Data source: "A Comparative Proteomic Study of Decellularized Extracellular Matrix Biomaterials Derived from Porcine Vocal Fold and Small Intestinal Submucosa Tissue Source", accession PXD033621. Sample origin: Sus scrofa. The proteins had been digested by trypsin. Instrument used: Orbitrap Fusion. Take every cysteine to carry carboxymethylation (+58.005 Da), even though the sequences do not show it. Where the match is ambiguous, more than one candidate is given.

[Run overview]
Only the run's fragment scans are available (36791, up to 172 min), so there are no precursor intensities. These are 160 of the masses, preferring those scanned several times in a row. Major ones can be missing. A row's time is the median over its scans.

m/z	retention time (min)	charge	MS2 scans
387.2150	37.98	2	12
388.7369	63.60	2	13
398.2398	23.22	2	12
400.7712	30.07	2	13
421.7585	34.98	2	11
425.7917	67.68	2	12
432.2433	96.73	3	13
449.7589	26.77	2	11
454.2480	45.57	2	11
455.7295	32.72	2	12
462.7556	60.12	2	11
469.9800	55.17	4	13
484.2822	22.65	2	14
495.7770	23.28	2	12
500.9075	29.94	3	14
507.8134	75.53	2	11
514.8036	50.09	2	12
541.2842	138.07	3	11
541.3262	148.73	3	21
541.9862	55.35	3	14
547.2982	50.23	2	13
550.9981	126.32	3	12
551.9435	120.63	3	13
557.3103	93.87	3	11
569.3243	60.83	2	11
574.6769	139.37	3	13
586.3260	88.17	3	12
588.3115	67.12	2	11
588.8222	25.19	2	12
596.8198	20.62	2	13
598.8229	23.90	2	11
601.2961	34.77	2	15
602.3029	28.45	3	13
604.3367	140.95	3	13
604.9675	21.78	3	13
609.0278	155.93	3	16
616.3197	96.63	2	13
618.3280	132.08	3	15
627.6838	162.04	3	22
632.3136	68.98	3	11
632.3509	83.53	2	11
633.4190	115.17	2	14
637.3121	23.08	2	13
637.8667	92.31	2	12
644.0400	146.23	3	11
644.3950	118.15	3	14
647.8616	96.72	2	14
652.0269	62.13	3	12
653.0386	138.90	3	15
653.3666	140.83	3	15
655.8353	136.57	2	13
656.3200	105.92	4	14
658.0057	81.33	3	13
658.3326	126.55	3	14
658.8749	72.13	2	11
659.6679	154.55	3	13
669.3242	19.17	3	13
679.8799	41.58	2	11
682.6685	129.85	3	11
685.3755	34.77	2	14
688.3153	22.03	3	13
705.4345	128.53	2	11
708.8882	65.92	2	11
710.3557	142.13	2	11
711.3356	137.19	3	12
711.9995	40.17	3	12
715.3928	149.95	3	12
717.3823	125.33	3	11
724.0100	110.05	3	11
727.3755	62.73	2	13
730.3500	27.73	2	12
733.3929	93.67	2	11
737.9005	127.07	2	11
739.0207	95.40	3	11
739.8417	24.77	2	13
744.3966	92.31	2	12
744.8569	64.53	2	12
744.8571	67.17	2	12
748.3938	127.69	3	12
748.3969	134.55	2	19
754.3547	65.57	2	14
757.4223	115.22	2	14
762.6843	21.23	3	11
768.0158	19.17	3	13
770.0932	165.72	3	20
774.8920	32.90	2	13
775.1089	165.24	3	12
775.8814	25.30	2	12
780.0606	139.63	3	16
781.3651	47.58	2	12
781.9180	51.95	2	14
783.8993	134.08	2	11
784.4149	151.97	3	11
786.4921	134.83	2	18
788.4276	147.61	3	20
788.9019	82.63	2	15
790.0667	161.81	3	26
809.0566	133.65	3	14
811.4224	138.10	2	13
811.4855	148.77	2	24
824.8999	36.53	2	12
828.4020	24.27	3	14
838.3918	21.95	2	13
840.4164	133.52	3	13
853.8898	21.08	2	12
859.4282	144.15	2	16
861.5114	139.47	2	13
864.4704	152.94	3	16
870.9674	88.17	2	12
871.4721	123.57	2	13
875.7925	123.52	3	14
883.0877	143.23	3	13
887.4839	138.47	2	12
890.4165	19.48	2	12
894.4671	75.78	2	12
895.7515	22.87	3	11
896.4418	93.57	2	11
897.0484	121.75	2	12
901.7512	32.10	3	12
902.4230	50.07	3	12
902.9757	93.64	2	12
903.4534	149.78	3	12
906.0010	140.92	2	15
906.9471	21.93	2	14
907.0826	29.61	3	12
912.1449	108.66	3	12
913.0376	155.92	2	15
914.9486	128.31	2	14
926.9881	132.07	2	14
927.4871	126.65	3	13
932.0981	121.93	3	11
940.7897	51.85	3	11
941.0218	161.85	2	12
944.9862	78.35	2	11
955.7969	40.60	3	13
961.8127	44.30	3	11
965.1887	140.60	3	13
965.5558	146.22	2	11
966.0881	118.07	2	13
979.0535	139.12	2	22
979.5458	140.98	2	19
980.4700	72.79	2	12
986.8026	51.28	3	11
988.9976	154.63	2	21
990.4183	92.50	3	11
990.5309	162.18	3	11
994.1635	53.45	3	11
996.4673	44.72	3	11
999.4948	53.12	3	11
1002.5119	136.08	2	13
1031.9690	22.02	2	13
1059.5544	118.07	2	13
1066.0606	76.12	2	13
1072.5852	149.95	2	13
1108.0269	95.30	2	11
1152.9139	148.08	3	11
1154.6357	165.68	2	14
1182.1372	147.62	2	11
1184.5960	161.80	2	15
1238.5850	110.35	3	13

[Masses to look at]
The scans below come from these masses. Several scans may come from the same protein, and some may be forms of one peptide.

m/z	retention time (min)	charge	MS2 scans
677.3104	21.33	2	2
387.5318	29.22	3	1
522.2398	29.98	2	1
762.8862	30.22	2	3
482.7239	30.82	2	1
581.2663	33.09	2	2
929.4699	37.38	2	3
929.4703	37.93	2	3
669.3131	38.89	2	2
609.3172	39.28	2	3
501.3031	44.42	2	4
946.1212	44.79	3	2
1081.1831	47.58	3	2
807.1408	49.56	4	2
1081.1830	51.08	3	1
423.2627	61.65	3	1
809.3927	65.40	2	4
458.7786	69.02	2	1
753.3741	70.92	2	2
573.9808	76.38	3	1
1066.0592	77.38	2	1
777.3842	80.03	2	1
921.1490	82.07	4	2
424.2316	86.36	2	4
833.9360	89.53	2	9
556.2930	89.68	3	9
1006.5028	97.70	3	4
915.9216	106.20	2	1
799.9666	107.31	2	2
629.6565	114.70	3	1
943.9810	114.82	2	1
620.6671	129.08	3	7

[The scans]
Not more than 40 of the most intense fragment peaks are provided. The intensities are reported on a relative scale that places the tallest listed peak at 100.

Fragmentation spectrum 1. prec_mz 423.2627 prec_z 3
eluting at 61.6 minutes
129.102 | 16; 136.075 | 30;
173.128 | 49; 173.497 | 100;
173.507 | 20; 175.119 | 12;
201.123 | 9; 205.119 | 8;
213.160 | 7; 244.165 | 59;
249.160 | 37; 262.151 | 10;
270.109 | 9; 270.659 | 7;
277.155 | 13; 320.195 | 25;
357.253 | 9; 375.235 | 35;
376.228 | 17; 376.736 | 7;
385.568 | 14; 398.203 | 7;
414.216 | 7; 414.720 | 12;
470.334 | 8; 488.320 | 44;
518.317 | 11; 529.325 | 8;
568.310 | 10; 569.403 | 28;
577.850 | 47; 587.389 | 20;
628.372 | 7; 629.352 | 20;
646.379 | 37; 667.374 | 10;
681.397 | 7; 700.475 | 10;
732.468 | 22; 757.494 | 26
Leading candidate: LPGDKGLVLLSR 99%
Protein: Calnexin (CANX, A0A8D1CNX4)
Peak annotations:
577.850,y11²⁺
488.320,y4
375.235,y3
757.494,y7
587.389,y5
385.568,y11³⁺
175.119,y1
262.151,y2
700.475,y6
568.310,b6
270.109,int(PGD)
529.325,y10²⁺
681.397,b7
398.203,int(PGDK)

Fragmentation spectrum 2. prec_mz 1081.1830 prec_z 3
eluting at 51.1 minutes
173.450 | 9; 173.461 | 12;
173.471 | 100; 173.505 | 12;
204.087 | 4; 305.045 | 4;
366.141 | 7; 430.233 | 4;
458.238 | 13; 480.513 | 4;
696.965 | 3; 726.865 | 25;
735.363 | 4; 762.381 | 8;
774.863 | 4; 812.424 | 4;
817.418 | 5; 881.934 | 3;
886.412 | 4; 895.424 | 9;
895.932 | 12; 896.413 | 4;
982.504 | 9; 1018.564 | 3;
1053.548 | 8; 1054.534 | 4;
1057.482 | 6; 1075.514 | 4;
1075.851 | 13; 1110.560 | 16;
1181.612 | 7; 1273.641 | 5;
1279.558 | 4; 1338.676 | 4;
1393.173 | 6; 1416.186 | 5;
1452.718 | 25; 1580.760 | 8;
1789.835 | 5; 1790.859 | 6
Leading candidate: GPSGPP[Oxidation]GP[Oxidation]DGNKGEP[Oxidation]GVLGAP[Oxidation]GTAGPSGPSGLPGER 20%; alternatively GPSGP[Oxidation]P[Oxidation]GPDGNKGEP[Oxidation]GVLGAP[Oxidation]GTAGPSGPSGLPGER 10%; alternatively GP[Oxidation]SGPP[Oxidation]GPDGNKGEP[Oxidation]GVLGAP[Oxidation]GTAGPSGPSGLPGER 10%; alternatively anything else 60%
The peaks do not settle the modification site.
Protein: Collagen type I alpha 2 chain (COL1A2, A0A8W4FM91), if the peptide is right
Peak annotations for the leading candidate:
1452.718,y16
726.865,y16²⁺
1110.560,y12
458.238,y4
1075.851,prec-NH3³⁺ M+1
895.932,b20²⁺ M+1
895.424,b20²⁺
1053.548,y11
1580.760,y18
762.381,y17²⁺
1181.612,y13
1057.482,b24-H2O²⁺
1273.641,y28-NH3²⁺
1789.835,b20
1279.558,b14
812.424,y8
1338.676,y29²⁺
886.412,b20-H2O²⁺
774.863,b17²⁺
1075.514,prec-NH3³⁺

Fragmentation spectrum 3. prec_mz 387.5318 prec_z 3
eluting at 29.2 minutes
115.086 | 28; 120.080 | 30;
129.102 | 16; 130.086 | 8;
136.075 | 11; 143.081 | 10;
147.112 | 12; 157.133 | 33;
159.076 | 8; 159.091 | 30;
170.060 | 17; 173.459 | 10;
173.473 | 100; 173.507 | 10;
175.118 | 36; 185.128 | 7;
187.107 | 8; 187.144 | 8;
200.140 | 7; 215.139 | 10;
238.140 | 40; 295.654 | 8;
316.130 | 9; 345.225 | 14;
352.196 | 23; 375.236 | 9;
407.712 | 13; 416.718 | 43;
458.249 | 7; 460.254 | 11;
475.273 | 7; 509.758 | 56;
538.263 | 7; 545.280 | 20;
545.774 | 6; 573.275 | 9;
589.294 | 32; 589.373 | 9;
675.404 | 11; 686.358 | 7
Leading candidate: AAWEIDSGRR 99%
Protein: Medium-chain specific acyl-CoA dehydrogenase, mitochondrial (ACADM, P41367)
Peak annotations:
509.758,y8²⁺
416.718,y7²⁺
238.140,y4²⁺
175.118,y1
159.091,imm. W
115.086,a2
352.196,y6²⁺
545.280,y9²⁺
407.712,y7-H2O²⁺
143.081,b2
316.130,int(WE)
573.275,y5-NH3
295.654,y5²⁺
475.273,y4
686.358,y6-NH3
458.249,y4-NH3

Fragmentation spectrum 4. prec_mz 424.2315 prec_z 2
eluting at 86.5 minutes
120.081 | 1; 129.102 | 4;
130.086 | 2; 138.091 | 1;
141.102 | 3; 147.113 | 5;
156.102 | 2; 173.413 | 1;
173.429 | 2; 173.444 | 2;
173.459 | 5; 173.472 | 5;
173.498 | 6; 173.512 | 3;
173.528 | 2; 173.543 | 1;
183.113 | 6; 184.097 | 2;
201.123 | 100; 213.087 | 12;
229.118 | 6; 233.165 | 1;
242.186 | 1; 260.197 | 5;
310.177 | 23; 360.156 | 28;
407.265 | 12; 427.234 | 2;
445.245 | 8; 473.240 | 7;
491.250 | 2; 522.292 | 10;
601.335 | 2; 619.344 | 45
Leading candidate: DLPDFLK 99%
Protein: Collagen alpha-3(VI) chain (COL6A3, A0A8D1N6W3)
Peak annotations:
201.123,a2
619.344,y5
360.156,int(PDF)
310.177,y5²⁺
407.265,y3
213.087,int(PD)
522.292,y4
473.240,int(LPDF)
229.118,b2
147.113,y1
260.197,y2
129.102,y1-H2O
130.086,y1-NH3
601.335,y5-H2O
242.186,y2-H2O
120.081,imm. F

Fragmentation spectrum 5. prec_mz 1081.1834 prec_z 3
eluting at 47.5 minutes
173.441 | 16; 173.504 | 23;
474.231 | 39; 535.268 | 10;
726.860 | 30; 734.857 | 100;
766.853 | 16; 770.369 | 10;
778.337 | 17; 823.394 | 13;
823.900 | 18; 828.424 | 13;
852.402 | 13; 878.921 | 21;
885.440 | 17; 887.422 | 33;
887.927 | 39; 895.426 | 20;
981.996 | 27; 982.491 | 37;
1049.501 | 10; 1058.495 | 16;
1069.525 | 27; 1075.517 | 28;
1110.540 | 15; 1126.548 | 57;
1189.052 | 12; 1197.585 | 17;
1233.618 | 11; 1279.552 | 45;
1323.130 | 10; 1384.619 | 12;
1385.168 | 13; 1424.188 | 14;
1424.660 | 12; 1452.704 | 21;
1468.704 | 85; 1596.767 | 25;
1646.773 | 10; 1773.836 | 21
Leading candidate: GPSGP[Oxidation]P[Oxidation]GPDGNKGEPGVLGAP[Oxidation]GTAGPSGPSGLP[Oxidation]GER 10%; alternatively GPSGPP[Oxidation]GP[Oxidation]DGNKGEPGVLGAP[Oxidation]GTAGPSGPSGLP[Oxidation]GER 10%; alternatively GP[Oxidation]SGPP[Oxidation]GPDGNKGEPGVLGAP[Oxidation]GTAGPSGPSGLP[Oxidation]GER 10%; alternatively anything else 70%
The peaks do not settle the modification site.
Protein: Collagen type I alpha 2 chain (COL1A2, A0A8W4FM91), if the peptide is right
Peak annotations for the leading candidate:
734.857,y16²⁺
1468.704,y16
1126.548,y12
1279.552,b14
887.927,b20²⁺ M+1
474.231,y4
982.491,y22²⁺ M+1
887.422,b20²⁺
1075.517,prec-NH3³⁺
1069.525,y11
981.996,y22²⁺
1596.767,y18
1773.836,b20
823.900,b18²⁺ M+1
1197.585,y13
885.440,y9
1058.495,b24²⁺
766.853,b17²⁺
828.424,y8
823.394,b18²⁺
535.268,y11²⁺
1049.501,b24-H2O²⁺
770.369,y17²⁺

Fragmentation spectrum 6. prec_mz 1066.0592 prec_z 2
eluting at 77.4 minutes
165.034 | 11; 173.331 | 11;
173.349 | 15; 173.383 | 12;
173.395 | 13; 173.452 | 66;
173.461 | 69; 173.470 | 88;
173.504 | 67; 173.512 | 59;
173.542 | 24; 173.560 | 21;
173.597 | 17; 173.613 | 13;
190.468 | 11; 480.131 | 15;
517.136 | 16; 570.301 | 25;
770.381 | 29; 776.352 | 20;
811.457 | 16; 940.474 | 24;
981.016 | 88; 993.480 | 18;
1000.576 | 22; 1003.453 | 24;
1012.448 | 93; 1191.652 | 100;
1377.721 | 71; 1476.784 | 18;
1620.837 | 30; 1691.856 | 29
Leading candidate: GLP[Oxidation]GVAGSVGEP[Oxidation]GPLGIAGPP[Oxidation]GAR 35%; alternatively anything else 65%
Protein: Collagen type I alpha 2 chain (COL1A2, A0A8W4FM91), if the peptide is right
Peak annotations:
1191.652,y13
981.016,y22²⁺
1620.837,y18
570.301,y6
940.474,b11
1476.784,y16

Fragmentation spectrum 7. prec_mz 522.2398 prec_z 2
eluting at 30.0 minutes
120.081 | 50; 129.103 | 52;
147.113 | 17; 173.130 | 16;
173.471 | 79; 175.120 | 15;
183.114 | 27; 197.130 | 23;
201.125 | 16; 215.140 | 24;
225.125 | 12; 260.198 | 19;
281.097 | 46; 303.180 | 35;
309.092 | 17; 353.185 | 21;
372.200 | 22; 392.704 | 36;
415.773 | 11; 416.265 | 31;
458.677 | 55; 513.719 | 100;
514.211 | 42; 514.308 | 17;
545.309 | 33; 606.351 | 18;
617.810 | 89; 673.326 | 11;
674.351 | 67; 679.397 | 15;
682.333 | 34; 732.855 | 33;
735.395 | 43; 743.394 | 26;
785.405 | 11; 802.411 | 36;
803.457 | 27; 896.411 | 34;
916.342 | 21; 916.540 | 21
Leading candidate: FCETTIGSK 98%
Protein: Glycerol-3-phosphate dehydrogenase [NAD(+)] (A0A8D1VXZ8)
Peak annotations:
129.103,y1-H2O
120.081,imm. F
281.097,a2
735.395,y7
896.411,y8
606.351,y6
147.113,y1
309.092,b2

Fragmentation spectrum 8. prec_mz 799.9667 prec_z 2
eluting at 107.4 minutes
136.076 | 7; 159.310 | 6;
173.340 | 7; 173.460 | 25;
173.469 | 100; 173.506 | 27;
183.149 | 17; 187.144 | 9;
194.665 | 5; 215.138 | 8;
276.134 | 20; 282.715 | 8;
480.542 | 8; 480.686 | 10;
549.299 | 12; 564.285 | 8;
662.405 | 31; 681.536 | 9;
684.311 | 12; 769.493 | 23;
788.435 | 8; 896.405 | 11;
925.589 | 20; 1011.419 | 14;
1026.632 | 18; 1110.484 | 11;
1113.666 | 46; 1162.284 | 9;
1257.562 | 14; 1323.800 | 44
Leading candidate: FQPISTGVSPLALIR 90%
Protein: Apolipoprotein B (APOB, A0A8D1DBA1)
Peak annotations:
1113.666,y11
1323.800,y13
662.405,y13²⁺
769.493,y7
276.134,b2
925.589,y9
1026.632,y10

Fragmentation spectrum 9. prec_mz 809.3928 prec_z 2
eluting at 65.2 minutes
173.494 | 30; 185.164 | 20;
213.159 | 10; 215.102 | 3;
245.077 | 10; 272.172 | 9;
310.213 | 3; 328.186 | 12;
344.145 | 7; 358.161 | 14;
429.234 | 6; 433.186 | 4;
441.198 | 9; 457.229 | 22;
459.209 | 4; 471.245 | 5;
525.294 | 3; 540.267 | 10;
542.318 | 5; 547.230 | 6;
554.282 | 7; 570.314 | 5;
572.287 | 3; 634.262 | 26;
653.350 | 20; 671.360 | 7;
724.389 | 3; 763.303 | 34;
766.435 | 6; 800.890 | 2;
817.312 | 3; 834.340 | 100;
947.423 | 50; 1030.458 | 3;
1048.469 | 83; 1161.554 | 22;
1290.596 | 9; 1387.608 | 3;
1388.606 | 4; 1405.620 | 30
Leading candidate: IVDELTIAESNCPR 99%
Protein: Collagen alpha-3(VI) chain (COL6A3, A0A8D1N6W3)
Peak annotations:
834.340,y7
1048.469,y9
947.423,y8
763.303,y6
1405.620,y12
634.262,y5
457.229,b4
1161.554,y10
185.164,a2
653.350,b6-H2O
358.161,int(DEL)
328.186,b3
245.077,int(DE)
213.159,b2
272.172,y2
1290.596,y11
671.360,b6
344.145,int(VDE)
766.435,b7-H2O
547.230,y4
429.234,a4
570.314,b5
542.318,a5
433.186,y3
1388.606,y12-NH3
459.209,int(DELT)
817.312,y7-NH3
1030.458,y9-H2O
1387.608,y12-H2O
215.102,int(VD)

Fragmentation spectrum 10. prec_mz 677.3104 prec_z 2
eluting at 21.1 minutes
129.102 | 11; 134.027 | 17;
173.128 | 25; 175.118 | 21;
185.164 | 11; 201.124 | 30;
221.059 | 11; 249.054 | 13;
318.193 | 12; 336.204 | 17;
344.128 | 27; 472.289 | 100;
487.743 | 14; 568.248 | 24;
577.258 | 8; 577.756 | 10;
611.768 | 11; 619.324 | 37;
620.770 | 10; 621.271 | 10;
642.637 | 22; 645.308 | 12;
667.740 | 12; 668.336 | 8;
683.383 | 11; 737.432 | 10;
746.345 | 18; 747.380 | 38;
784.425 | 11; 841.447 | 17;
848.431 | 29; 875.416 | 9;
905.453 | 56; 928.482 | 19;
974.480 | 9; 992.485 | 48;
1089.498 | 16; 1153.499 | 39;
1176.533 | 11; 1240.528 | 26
Leading candidate: ISCSGTQM[Oxidation]PTVR 99%
Protein: Collagen alpha-3(VI) chain (COL6A3, A0A8D1N6W3)
Peak annotations:
472.289,y4
905.453,y8
992.485,y9
1153.499,y10
747.380,y6
619.324,y5
201.124,b2
848.431,y7
344.128,b3-H2O
1240.528,y11
173.128,a2
568.248,y10-H2O²⁺
175.118,y1
928.482,y9-CH4SO
1089.498,y10-CH4SO
487.743,y9-H2O²⁺
249.054,int(SC)
645.308,prec-CH4SO²⁺
611.768,y11-H2O²⁺
221.059,int(SC-CO)
1176.533,y11-CH4SO
683.383,y6-CH4SO
621.271,y11²⁺ M+1
577.756,y10²⁺ M+1
620.770,y11²⁺
974.480,y9-H2O
577.258,y10²⁺

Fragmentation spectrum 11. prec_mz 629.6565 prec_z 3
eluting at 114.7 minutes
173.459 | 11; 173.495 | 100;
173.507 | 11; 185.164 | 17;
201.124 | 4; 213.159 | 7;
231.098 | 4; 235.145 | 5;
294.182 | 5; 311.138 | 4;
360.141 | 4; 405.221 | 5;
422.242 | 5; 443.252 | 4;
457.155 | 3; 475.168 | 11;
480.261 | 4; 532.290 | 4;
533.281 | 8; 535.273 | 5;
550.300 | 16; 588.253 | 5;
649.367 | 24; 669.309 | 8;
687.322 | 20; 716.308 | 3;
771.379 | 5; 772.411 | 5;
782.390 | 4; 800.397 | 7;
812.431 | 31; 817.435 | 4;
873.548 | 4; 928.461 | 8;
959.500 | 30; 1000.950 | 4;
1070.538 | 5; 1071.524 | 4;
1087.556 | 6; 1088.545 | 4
Leading candidate: LVTEEDIQFYVQQFK 99%
Protein: Bifunctional epoxide hydrolase 2 (EPHX2, Q6Q2C2)
Peak annotations:
812.431,y6
959.500,y7
649.367,y5
687.322,b6
185.164,a2
550.300,y4
475.168,int(TEED)
928.461,b8
533.281,y4-NH3
669.309,b6-H2O
800.397,b7
213.159,b2
1087.556,y8
422.242,y3
772.411,a7
294.182,y2
405.221,y3-NH3
1070.538,y8-NH3
311.138,int(FY)
782.390,b7-H2O
360.141,int(TEE)
480.261,y7²⁺
443.252,b4
532.290,y4-H2O
231.098,int(TE)
201.124,int(VT)

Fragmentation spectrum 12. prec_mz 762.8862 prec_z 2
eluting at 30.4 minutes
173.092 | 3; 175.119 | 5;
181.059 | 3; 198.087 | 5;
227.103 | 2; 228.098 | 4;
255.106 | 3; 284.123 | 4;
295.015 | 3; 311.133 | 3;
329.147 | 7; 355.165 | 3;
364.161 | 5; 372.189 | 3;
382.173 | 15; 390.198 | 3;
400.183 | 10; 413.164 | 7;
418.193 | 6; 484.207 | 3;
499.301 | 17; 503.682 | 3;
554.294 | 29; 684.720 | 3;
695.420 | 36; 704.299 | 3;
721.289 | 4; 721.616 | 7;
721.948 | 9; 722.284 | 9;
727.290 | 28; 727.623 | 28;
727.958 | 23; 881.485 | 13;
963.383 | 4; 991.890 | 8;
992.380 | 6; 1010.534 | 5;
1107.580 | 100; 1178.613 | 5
Leading candidate: ATSSAPEGEPVPQVR 99%
Protein: Apoptosis-inducing factor 1, mitochondrial (AIFM1, A0A5G2QQE8)
Peak annotations:
1107.580,y10
695.420,y6
554.294,y10²⁺
499.301,y4
881.485,y8
400.183,b5-H2O
329.147,b4-H2O
413.164,int(PEGE)
418.193,b5
1178.613,y11
175.119,y1
1010.534,y9
284.123,int(PEG)
390.198,a5
173.092,b2
227.103,int(PE)

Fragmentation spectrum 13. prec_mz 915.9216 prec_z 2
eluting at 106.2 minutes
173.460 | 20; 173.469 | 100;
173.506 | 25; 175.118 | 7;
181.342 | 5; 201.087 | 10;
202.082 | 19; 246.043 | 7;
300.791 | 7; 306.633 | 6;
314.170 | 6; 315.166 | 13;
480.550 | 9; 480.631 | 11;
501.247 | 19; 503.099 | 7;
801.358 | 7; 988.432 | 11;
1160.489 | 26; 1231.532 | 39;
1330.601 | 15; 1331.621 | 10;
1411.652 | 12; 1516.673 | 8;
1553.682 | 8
Leading candidate: SNIWVAGDAACFYDIK 90%
Protein: Apoptosis-inducing factor 1, mitochondrial (AIFM1, A0A5G2QQE8)
Peak annotations:
1231.532,y11
1160.489,y10
202.082,b2
501.247,b4
1330.601,y12
315.166,b3
988.432,y8
1516.673,y13

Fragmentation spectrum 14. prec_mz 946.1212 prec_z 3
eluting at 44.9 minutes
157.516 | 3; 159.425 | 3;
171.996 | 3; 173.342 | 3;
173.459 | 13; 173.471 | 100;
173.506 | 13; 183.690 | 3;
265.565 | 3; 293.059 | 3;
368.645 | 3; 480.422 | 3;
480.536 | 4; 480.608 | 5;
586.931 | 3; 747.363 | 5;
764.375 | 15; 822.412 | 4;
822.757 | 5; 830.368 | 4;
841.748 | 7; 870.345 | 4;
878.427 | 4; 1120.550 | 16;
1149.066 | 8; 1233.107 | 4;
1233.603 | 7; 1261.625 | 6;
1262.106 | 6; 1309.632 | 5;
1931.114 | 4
Leading candidate: GEQGPAGPP[Oxidation]GFQGLP[Oxidation]GP[Oxidation]AGTAGEVGKP[Oxidation]GER 35%; alternatively anything else 65%
Protein: Collagen type I alpha 2 chain (COL1A2, A0A8W4FM91), if the peptide is right
Peak annotations:
1120.550,y23²⁺
764.375,y16²⁺
1149.066,y24²⁺
1233.603,y26²⁺ M+1
1261.625,y27²⁺
1309.632,b14
1233.107,y26²⁺

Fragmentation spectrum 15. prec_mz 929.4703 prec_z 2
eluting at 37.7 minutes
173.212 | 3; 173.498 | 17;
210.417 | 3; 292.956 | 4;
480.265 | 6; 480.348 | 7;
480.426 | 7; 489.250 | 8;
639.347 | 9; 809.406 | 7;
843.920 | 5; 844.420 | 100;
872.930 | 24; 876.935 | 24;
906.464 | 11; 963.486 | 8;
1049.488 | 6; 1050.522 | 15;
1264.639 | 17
Leading candidate: IGP[Oxidation]P[Oxidation]GPSGISGPP[Oxidation]GPP[Oxidation]GPAGK 15%; alternatively IGPP[Oxidation]GP[Oxidation]SGISGPP[Oxidation]GPP[Oxidation]GPAGK 15%; alternatively anything else 70%
The peaks do not settle the modification site.
Protein: Collagen type I alpha 2 chain (COL1A2, A0A8W4FM91), if the peptide is right
Peak annotations for the leading candidate:
844.420,y19²⁺
872.930,y20²⁺
1050.522,y12
906.464,y10
639.347,y7
963.486,y11

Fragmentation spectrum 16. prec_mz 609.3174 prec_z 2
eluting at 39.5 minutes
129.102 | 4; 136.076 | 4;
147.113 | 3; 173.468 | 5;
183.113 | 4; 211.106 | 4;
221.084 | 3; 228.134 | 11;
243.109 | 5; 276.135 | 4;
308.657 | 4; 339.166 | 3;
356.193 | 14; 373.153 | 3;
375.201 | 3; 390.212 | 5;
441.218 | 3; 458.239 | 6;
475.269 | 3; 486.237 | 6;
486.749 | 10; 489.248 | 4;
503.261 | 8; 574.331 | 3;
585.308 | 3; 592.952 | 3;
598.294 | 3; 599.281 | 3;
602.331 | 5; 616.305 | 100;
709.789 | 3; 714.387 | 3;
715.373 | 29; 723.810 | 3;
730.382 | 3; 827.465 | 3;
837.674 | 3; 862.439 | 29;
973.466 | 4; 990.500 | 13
Leading candidate: LNQFVPEAGSR 99%
Protein: Collagen alpha-3(VI) chain (COL6A3, A0A8D1N6W3)
Peak annotations:
616.305,y6
715.373,y7
862.439,y8
356.193,b3
990.500,y9
228.134,b2
486.749,y9-H2O²⁺
503.261,b4
486.237,b4-NH3
243.109,int(NQ)
602.331,b5
390.212,y4
211.106,b2-NH3
276.135,int(QF)
489.248,int(NQFV)
308.657,y6²⁺
973.466,y9-NH3
599.281,y6-NH3
598.294,y6-H2O
375.201,int(QFV)
585.308,b5-NH3
339.166,b3-NH3
574.331,a5
475.269,a4

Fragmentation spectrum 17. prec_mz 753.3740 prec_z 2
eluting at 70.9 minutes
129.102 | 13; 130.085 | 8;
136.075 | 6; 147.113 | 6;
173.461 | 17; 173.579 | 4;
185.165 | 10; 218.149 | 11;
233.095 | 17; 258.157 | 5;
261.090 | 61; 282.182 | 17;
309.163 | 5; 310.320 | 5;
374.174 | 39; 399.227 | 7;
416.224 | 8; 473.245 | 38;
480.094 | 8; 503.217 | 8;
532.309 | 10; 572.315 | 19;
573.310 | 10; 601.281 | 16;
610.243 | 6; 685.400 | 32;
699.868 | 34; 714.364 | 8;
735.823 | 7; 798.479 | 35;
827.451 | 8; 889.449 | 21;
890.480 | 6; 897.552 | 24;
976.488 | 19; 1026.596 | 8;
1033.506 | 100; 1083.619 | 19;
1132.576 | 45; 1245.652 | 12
Leading candidate: VCIVGSGNWGSAVAK 99%
Protein: Glycerol-3-phosphate dehydrogenase [NAD(+)] (A0A8D1VXZ8)
Peak annotations:
1033.506,y11
261.090,b2
1132.576,y12
374.174,b3
473.245,b4
889.449,y9
976.488,y10
233.095,a2
129.102,y1-H2O
1245.652,y13
218.149,y2
532.309,y6
130.085,y1-NH3
147.113,y1

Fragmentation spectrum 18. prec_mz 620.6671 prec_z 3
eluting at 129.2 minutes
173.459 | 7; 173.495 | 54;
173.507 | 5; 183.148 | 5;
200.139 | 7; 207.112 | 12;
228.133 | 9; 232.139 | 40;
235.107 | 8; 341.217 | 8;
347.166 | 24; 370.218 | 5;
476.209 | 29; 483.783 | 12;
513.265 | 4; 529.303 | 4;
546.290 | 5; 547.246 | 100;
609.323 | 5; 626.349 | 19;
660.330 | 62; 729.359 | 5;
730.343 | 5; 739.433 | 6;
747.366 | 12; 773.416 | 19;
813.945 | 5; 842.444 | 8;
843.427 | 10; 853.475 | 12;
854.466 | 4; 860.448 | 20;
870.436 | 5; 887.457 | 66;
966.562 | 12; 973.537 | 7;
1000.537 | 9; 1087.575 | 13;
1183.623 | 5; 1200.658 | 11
Leading candidate: none found

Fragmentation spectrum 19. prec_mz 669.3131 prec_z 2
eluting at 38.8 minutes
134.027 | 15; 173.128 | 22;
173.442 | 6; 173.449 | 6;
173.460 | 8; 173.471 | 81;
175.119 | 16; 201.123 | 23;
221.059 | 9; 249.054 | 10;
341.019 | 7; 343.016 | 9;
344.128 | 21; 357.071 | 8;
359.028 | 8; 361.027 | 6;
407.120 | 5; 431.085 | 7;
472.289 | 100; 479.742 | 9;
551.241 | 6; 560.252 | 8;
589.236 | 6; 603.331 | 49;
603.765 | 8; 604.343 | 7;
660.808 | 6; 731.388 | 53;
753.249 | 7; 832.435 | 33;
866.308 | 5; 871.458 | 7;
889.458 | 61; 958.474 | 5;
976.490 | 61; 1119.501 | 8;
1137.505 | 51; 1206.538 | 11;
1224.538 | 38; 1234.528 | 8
Relative to scan 10, this peptide measures about 15.99 Da lighter. The peaks in common include scan 10's b2, y1 and y4. Moved by the same mass: that scan's y5 to 603.331, y6 to 731.388, y7 to 832.435, y8 to 889.458, y9 to 976.490.
Leading candidate: ISCSGTQMPTVR 99%
Protein: Collagen alpha-3(VI) chain (COL6A3, A0A8D1N6W3)
Peak annotations:
472.289,y4
889.458,y8
976.490,y9
731.388,y6
1137.505,y10
603.331,y5
1224.538,y11
832.435,y7
201.123,b2
173.128,a2
344.128,b3-H2O
175.119,y1
1206.538,y11-H2O
249.054,int(SC)
479.742,y9-H2O²⁺
221.059,int(SC-CO)
1119.501,y10-H2O
603.765,y11-H2O²⁺
560.252,y10-H2O²⁺
660.808,prec-NH3²⁺
589.236,b6-H2O
958.474,y9-H2O

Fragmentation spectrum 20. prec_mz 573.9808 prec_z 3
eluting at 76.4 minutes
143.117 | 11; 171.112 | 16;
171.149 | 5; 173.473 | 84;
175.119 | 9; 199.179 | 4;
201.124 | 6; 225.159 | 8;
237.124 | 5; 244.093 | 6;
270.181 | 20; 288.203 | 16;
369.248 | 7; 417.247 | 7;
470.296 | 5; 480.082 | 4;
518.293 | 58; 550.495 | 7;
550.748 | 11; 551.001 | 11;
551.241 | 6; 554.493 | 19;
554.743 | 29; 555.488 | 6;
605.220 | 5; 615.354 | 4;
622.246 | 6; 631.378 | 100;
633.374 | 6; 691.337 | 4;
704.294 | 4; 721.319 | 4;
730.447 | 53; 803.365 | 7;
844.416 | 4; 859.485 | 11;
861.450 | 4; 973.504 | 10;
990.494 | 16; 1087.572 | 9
Leading candidate: VAVVTYNNEVITEIR 99%
Protein: Collagen alpha-3(VI) chain (COL6A3, A0A8D1N6W3)
Peak annotations:
631.378,y5
518.293,y4
730.447,y6
270.181,b3
171.112,b2
288.203,y2
990.494,b9
143.117,a2
859.485,y7
1087.572,y9
175.119,y1
369.248,b4
417.247,y3
244.093,int(NE)
201.124,int(VT)
470.296,b5
615.354,b6-H2O
844.416,b8-NH3
861.450,b8

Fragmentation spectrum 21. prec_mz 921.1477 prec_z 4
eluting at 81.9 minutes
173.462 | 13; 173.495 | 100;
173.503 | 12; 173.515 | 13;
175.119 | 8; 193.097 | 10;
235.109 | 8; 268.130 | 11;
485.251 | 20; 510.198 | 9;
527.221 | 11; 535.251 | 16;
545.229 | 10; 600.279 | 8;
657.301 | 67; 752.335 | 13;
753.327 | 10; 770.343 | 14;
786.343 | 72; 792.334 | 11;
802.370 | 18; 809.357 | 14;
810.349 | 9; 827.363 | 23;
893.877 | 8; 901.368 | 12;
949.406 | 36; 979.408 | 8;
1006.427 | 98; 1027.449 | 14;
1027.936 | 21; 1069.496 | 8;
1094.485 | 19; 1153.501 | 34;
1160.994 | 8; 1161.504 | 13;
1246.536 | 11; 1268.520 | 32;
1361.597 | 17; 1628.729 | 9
Leading candidate: GSQGSQGPAGPP[Oxidation]GP[Oxidation]PGPP[Oxidation]GP[Oxidation]PGPSGGGYDFGYEGDFYR 10%; alternatively GSQGSQGPAGP[Oxidation]PGP[Oxidation]PGPP[Oxidation]GPP[Oxidation]GPSGGGYDFGYEGDFYR 10%; alternatively GSQGSQGPAGP[Oxidation]PGPP[Oxidation]GPP[Oxidation]GP[Oxidation]PGPSGGGYDFGYEGDFYR 10%; alternatively anything else 70%
The peaks do not settle the modification site.
Protein: Collagen type I alpha 2 chain (COL1A2, A0A8W4FM91), if the peptide is right
Peak annotations for the leading candidate:
1006.427,y8
786.343,y6
657.301,y5
949.406,y7
1153.501,y9
1268.520,y10
827.363,b10
485.251,y3
1094.485,b13
1361.597,b16
535.251,int(PP[Oxidation]GP[Oxidation]PG)
809.357,b10-H2O
770.343,b9
752.335,b9-H2O
1161.504,y22²⁺ M+1
527.221,b6-H2O
268.130,int(GPP[Oxidation])
545.229,b6
1628.729,b19
175.119,y1
600.279,y4
893.877,y16²⁺
1160.994,y22²⁺

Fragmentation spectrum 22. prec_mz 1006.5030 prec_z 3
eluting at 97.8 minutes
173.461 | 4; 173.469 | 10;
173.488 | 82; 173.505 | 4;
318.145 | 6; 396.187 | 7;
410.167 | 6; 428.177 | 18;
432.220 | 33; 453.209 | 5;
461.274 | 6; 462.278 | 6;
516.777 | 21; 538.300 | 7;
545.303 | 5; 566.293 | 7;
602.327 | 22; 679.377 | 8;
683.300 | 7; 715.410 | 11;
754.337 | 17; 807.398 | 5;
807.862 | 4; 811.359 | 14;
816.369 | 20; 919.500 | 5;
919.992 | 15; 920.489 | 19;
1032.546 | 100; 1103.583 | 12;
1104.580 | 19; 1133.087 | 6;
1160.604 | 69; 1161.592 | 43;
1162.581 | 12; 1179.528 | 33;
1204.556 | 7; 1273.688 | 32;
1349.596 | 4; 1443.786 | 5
Leading candidate: GPSGEPGTAGPP[Oxidation]GTP[Oxidation]GPQGILGAP[Oxidation]GFLGLP[Oxidation]GSR 70%; alternatively anything else 30%
Protein: Collagen type I alpha 2 chain (COL1A2, A0A8W4FM91), if the peptide is right
Peak annotations:
1032.546,y10
1160.604,y12
1179.528,b14
432.220,y4
1273.688,y13
602.327,y6
516.777,y10²⁺
920.489,y19²⁺ M+1
428.177,b5
754.337,b9
919.992,y19²⁺
811.359,b10
1103.583,y11
715.410,y7
566.293,int(P[Oxidation]GPQGI)
683.300,b8
396.187,int(P[Oxidation]GPQ)
410.167,b5-H2O
318.145,int(P[Oxidation]GF)
919.500,y9
1443.786,y15
453.209,int(P[Oxidation]GPQG)
545.303,y5
1349.596,b16

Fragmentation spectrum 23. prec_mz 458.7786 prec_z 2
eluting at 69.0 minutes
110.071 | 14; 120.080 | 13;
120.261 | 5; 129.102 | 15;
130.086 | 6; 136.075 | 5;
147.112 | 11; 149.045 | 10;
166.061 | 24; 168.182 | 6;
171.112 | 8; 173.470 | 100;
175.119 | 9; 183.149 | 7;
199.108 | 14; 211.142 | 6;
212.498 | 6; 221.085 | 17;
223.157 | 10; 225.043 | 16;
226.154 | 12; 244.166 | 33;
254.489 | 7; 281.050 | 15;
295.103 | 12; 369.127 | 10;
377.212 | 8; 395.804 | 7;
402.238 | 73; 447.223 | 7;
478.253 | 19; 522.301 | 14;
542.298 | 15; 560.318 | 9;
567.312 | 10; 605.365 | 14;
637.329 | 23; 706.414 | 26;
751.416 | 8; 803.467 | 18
Leading candidate: IPTFTIPK 99%
Protein: Apolipoprotein B (APOB, A0A8D1DBA1)
Peak annotations:
402.238,y7²⁺
244.166,y2
706.414,y6
803.467,y7
542.298,b5-H2O
129.102,y1-H2O
605.365,y5
120.080,imm. F
226.154,y2-H2O
147.112,y1
560.318,b5
183.149,a2
447.223,int(PTFT)
211.142,b2
130.086,y1-NH3

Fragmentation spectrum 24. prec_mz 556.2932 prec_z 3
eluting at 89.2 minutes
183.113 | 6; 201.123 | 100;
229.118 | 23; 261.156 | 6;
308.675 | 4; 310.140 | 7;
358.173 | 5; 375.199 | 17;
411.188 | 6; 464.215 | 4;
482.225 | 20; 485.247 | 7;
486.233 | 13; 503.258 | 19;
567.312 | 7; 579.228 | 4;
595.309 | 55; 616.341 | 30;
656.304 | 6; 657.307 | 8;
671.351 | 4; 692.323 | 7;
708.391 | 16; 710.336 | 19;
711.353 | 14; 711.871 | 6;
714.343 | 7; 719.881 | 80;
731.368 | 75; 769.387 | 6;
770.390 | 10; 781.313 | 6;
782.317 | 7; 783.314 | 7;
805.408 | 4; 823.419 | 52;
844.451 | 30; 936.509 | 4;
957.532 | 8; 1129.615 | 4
Leading candidate: DLPPDTALLDLQNNK 99%
Protein: Decorin (DCN, Q9XSD9)
Peak annotations:
201.123,a2
719.881,y13²⁺
731.368,y6
595.309,int(PPDTAL)
823.419,b8
616.341,y5
844.451,y7
229.118,b2
482.225,int(PPDTA)
710.336,b7
503.258,y4
375.199,y3
486.233,y4-NH3
957.532,y8
310.140,int(PPD)
692.323,b7-H2O
714.343,y6-NH3
485.247,y4-H2O
261.156,y2
411.188,int(PPDT)
358.173,y3-NH3
308.675,y5²⁺
671.351,y12²⁺
805.408,b8-H2O
1129.615,y10
936.509,b9

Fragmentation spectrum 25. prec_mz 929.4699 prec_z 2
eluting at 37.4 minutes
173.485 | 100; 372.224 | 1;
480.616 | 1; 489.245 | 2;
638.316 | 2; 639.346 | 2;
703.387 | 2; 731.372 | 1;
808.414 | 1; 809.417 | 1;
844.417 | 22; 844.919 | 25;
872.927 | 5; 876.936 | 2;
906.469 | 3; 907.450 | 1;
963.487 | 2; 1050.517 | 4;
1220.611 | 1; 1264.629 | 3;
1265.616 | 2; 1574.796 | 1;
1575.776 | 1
Leading candidate: IGP[Oxidation]P[Oxidation]GPSGISGPP[Oxidation]GPP[Oxidation]GPAGK 65%; alternatively anything else 35%
Protein: Collagen type I alpha 2 chain (COL1A2, A0A8W4FM91), if the peptide is right
Peak annotations:
844.919,y19²⁺ M+1
844.417,y19²⁺
872.927,y20²⁺
1050.517,y12
906.469,y10
639.346,y7
963.487,y11
638.316,b7
1220.611,y14
731.372,y17²⁺
372.224,y4
809.417,y9
808.414,b9
1574.796,y18

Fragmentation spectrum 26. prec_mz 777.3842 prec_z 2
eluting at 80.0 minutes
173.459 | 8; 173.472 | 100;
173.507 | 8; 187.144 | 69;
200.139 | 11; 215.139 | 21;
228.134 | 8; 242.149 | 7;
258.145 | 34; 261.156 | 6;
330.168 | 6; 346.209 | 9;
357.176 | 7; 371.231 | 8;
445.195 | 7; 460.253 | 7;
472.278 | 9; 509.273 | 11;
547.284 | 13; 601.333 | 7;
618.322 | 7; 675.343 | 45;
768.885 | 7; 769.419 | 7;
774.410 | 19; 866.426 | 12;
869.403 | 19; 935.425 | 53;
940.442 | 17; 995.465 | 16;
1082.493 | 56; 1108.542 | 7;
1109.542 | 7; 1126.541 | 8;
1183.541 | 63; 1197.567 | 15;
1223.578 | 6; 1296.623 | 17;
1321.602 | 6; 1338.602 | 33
Leading candidate: SGILTFCVGASQANK 99%
Protein: Collagen alpha-3(VI) chain (COL6A3, A0A8D1N6W3)
Peak annotations:
187.144,int(LT-CO)
1183.541,y11
1082.493,y10
935.425,y9
675.343,y7
258.145,b3
215.139,int(LT)
774.410,y8
1296.623,y12
547.284,y5
472.278,b5
371.231,b4
228.134,int(VGA)
460.253,y4
618.322,y6
601.333,b6-H2O
261.156,y2

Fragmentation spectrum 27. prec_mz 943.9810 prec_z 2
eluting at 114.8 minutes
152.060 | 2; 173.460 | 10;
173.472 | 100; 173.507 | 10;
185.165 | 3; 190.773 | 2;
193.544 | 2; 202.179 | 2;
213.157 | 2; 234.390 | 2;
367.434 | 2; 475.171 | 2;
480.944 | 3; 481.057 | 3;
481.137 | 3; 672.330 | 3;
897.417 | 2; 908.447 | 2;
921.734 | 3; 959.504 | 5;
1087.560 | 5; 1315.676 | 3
The same neutral mass as scan 11, in a different charge state and at about the same time. Shared peaks include scan 11's b2, y7 and y8.
Leading candidate: LVTEEDIQFYVQQFK 90%
Protein: Bifunctional epoxide hydrolase 2 (EPHX2, Q6Q2C2)
Peak annotations:
1087.560,y8
959.504,y7
185.165,a2
1315.676,y10
213.157,b2

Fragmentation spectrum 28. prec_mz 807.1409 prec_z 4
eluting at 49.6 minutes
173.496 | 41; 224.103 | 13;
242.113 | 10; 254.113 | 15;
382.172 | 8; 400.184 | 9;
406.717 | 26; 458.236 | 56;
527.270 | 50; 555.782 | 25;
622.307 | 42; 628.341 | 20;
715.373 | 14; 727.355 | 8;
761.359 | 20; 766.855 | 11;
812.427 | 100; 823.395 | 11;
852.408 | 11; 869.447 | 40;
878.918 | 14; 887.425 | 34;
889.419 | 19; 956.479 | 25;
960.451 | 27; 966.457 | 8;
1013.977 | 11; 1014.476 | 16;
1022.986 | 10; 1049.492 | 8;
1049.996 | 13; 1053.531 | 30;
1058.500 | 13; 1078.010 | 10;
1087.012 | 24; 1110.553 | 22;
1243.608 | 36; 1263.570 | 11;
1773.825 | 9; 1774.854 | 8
Leading candidate: GPSGPP[Oxidation]GPDGNKGEP[Oxidation]GVLGAP[Oxidation]GTAGPSGPSGLPGER 35%; alternatively anything else 65%
Protein: Collagen type I alpha 2 chain (COL1A2, A0A8W4FM91), if the peptide is right
Peak annotations:
812.427,y8
458.236,y4
527.270,y11²⁺
869.447,y9
887.425,b20²⁺
1053.531,y11
406.717,y8²⁺
956.479,y10
555.782,y12²⁺
1087.012,b25²⁺
1110.553,y12
628.341,y6
1014.476,b23-NH3²⁺
715.373,y7
878.918,b20-NH3²⁺
1058.500,b24²⁺
224.103,b3-H2O
1049.996,b24-NH3²⁺
766.855,b17²⁺
1263.570,b14
1013.977,b23-H2O²⁺
823.395,b18²⁺
1022.986,b23²⁺
242.113,b3
1078.010,b25-H2O²⁺
400.184,int(P[Oxidation]GTAG)
1049.492,b24-H2O²⁺

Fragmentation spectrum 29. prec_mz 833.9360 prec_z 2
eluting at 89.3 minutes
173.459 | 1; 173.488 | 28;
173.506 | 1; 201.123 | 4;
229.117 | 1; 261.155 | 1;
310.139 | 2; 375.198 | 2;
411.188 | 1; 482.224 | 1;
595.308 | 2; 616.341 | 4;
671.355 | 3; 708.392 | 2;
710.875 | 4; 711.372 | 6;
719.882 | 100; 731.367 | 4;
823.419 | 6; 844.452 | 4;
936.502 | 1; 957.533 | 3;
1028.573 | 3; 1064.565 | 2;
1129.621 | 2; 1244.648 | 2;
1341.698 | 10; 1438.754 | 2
The same neutral mass as scan 24, at another charge and at about the same time. Shared peaks include that scan's y3, y5, y6, y7, y8, y10, y12²⁺ and y13²⁺.
Leading candidate: DLPPDTALLDLQNNK 99%
Protein: Decorin (DCN, Q9XSD9)
Peak annotations:
719.882,y13²⁺
1341.698,y12
711.372,y13-NH3²⁺
823.419,b8
616.341,y5
201.123,a2
844.452,y7
710.875,y13-H2O²⁺
731.367,y6
671.355,y12²⁺
1028.573,y9
957.533,y8
1438.754,y13
375.198,y3
1129.621,y10
310.139,int(PPD)
595.308,int(PPDTAL)
1244.648,y11
229.117,b2
936.502,b9
261.155,y2
482.224,int(PPDTA)
411.188,int(PPDT)

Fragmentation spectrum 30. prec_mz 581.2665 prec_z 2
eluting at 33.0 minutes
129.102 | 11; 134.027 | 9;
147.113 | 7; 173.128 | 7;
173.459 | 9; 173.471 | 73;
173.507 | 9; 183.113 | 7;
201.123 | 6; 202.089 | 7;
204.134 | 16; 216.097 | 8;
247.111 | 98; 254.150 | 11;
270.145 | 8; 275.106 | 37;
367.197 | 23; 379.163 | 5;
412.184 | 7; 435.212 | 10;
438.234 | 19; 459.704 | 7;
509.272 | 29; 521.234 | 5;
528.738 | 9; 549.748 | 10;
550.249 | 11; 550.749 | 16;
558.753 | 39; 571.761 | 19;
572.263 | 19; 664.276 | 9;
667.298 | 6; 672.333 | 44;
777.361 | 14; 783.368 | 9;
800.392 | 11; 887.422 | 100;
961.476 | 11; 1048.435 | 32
Leading candidate: LCSQYAAYGK 65%; alternatively ICSQYAAYGK 30%
These differ only by I and L, which have the same mass.
Protein: Vitamin D-binding protein (GC, A0A8D0T3D6)
Peak annotations for the leading candidate:
887.422,y8
247.111,a2
672.333,y6
275.106,b2
1048.435,y9
509.272,y5
367.197,y3
572.263,prec-H2O²⁺
438.234,y4
204.134,y2
129.102,y1-H2O
800.392,y7
435.212,y8-H2O²⁺
783.368,y7-NH3
216.097,int(SQ)
147.113,y1
379.163,int(SQY)

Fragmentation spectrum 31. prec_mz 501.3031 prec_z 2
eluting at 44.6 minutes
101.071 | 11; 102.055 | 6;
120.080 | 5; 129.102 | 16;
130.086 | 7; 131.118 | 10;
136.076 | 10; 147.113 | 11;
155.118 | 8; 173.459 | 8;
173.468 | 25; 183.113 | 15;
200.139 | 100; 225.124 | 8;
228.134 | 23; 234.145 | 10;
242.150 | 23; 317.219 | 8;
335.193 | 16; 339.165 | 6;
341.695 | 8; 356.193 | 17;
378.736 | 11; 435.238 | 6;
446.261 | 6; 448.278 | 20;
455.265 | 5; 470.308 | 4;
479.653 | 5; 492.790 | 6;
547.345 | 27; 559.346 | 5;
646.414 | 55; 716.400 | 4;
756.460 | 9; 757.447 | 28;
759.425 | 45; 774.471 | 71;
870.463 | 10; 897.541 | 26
Leading candidate: NLQVVLTSK 99%
Protein: Collagen alpha-3(VI) chain (COL6A3, A0A8D1N6W3)
Peak annotations:
200.139,a2
774.471,y7
646.414,y6
757.447,y7-NH3
547.345,y5
228.134,b2
448.278,y4
356.193,b3
335.193,y3
129.102,y1-H2O
101.071,imm. Q
147.113,y1
378.736,y7-H2O²⁺
234.145,y2
756.460,y7-H2O
130.086,y1-NH3
339.165,b3-NH3
492.790,prec-NH3²⁺
455.265,b4
Further peaks fit a co-eluting peptide: LQAEIEGLK (2+, m/z 500.79): b2 242.150, y3 317.219, y4 446.261, y5 559.346, y7 759.425

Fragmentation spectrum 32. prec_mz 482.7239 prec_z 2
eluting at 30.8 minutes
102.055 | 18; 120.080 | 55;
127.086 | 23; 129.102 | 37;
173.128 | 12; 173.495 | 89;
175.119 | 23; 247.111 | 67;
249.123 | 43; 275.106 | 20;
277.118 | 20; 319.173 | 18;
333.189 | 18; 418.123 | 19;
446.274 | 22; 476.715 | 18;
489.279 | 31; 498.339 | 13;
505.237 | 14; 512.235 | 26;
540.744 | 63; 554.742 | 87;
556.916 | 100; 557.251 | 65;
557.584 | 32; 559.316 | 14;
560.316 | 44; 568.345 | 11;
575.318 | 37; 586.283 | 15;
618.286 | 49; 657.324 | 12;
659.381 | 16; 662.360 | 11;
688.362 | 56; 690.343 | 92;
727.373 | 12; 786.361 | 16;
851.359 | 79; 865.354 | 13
Leading candidate: ICDEITGR 99%
Protein: Glycerol-3-phosphate dehydrogenase [NAD(+)] (A0A8D1VXZ8)
Peak annotations:
690.343,y6
851.359,y7
247.111,a2
575.318,y5
175.119,y1
446.274,y4
275.106,b2
102.055,imm. E
333.189,y3

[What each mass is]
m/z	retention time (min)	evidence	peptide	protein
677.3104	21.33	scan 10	ISCSGTQM[Oxidation]PTVR	COL6A3
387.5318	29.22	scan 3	AAWEIDSGRR	ACADM
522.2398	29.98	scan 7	FCETTIGSK	Glycerol-3-phosphate dehydrogenase [NAD(+)] (A0A8D1VXZ8)
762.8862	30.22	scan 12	ATSSAPEGEPVPQVR	AIFM1
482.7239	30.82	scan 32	ICDEITGR	Glycerol-3-phosphate dehydrogenase [NAD(+)] (A0A8D1VXZ8)
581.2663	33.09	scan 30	LCSQYAAYGK (I or L uncertain)	Vitamin D-binding protein (A0A8D0T3D6)
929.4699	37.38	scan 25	IGP[Oxidation]P[Oxidation]GPSGISGPP[Oxidation]GPP[Oxidation]GPAGK (uncertain)	COL1A2, if the peptide is right
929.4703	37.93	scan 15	IGP[Oxidation]P[Oxidation]GPSGISGPP[Oxidation]GPP[Oxidation]GPAGK (only a guess)	COL1A2, if the peptide is right
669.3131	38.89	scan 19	ISCSGTQMPTVR	COL6A3
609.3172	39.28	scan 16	LNQFVPEAGSR	COL6A3
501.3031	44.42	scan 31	NLQVVLTSK	COL6A3
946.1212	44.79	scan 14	GEQGPAGPP[Oxidation]GFQGLP[Oxidation]GP[Oxidation]AGTAGEVGKP[Oxidation]GER (only a guess)	COL1A2, if the peptide is right
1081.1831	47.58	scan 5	GPSGP[Oxidation]P[Oxidation]GPDGNKGEPGVLGAP[Oxidation]GTAGPSGPSGLP[Oxidation]GER (only a guess)	COL1A2, if the peptide is right
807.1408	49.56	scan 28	GPSGPP[Oxidation]GPDGNKGEP[Oxidation]GVLGAP[Oxidation]GTAGPSGPSGLPGER (only a guess)	COL1A2, if the peptide is right
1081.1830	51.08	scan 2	GPSGPP[Oxidation]GP[Oxidation]DGNKGEP[Oxidation]GVLGAP[Oxidation]GTAGPSGPSGLPGER (only a guess)	COL1A2, if the peptide is right
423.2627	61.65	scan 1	LPGDKGLVLLSR	CANX
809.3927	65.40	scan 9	IVDELTIAESNCPR	COL6A3
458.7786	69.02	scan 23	IPTFTIPK	APOB
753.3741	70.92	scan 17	VCIVGSGNWGSAVAK	Glycerol-3-phosphate dehydrogenase [NAD(+)] (A0A8D1VXZ8)
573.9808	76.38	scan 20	VAVVTYNNEVITEIR	COL6A3
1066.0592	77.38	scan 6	GLP[Oxidation]GVAGSVGEP[Oxidation]GPLGIAGPP[Oxidation]GAR (only a guess)	COL1A2, if the peptide is right
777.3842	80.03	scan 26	SGILTFCVGASQANK	COL6A3
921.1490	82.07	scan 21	GSQGSQGPAGPP[Oxidation]GP[Oxidation]PGPP[Oxidation]GP[Oxidation]PGPSGGGYDFGYEGDFYR (only a guess)	COL1A2, if the peptide is right
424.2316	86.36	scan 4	DLPDFLK	COL6A3
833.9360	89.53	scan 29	DLPPDTALLDLQNNK	DCN
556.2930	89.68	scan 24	DLPPDTALLDLQNNK	DCN
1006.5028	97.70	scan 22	GPSGEPGTAGPP[Oxidation]GTP[Oxidation]GPQGILGAP[Oxidation]GFLGLP[Oxidation]GSR (uncertain)	COL1A2, if the peptide is right
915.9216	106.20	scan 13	SNIWVAGDAACFYDIK	AIFM1
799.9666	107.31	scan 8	FQPISTGVSPLALIR	APOB
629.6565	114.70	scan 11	LVTEEDIQFYVQQFK	EPHX2
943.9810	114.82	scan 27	LVTEEDIQFYVQQFK	EPHX2
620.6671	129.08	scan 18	unlabelled	-

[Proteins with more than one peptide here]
- Scans 4, 9, 10, 16, 19, 20, 26 and 31: 7 peptides of Collagen alpha-3(VI) chain (COL6A3, A0A8D1N6W3). These scans cover residues 562-576, 1521-1531, 1668-1679, 2221-2234, 2238-2252, 2268-2276 and 2366-2372 of its 2917 residues.
- Scans 7, 17 and 32: 3 peptides of Glycerol-3-phosphate dehydrogenase [NAD(+)] (A0A8D1VXZ8). These scans cover residues 8-22, 103-110 and 163-171 of its 363 residues.
- Scans 8 and 23: 2 peptides of Apolipoprotein B (APOB, A0A8D1DBA1). These scans cover residues 212-226 and 1334-1341 of its 4574 residues.
- Scans 12 and 13: 2 peptides of Apoptosis-inducing factor 1, mitochondrial (AIFM1, A0A5G2QQE8). These scans cover residues 133-147 and 451-466 of its 633 residues.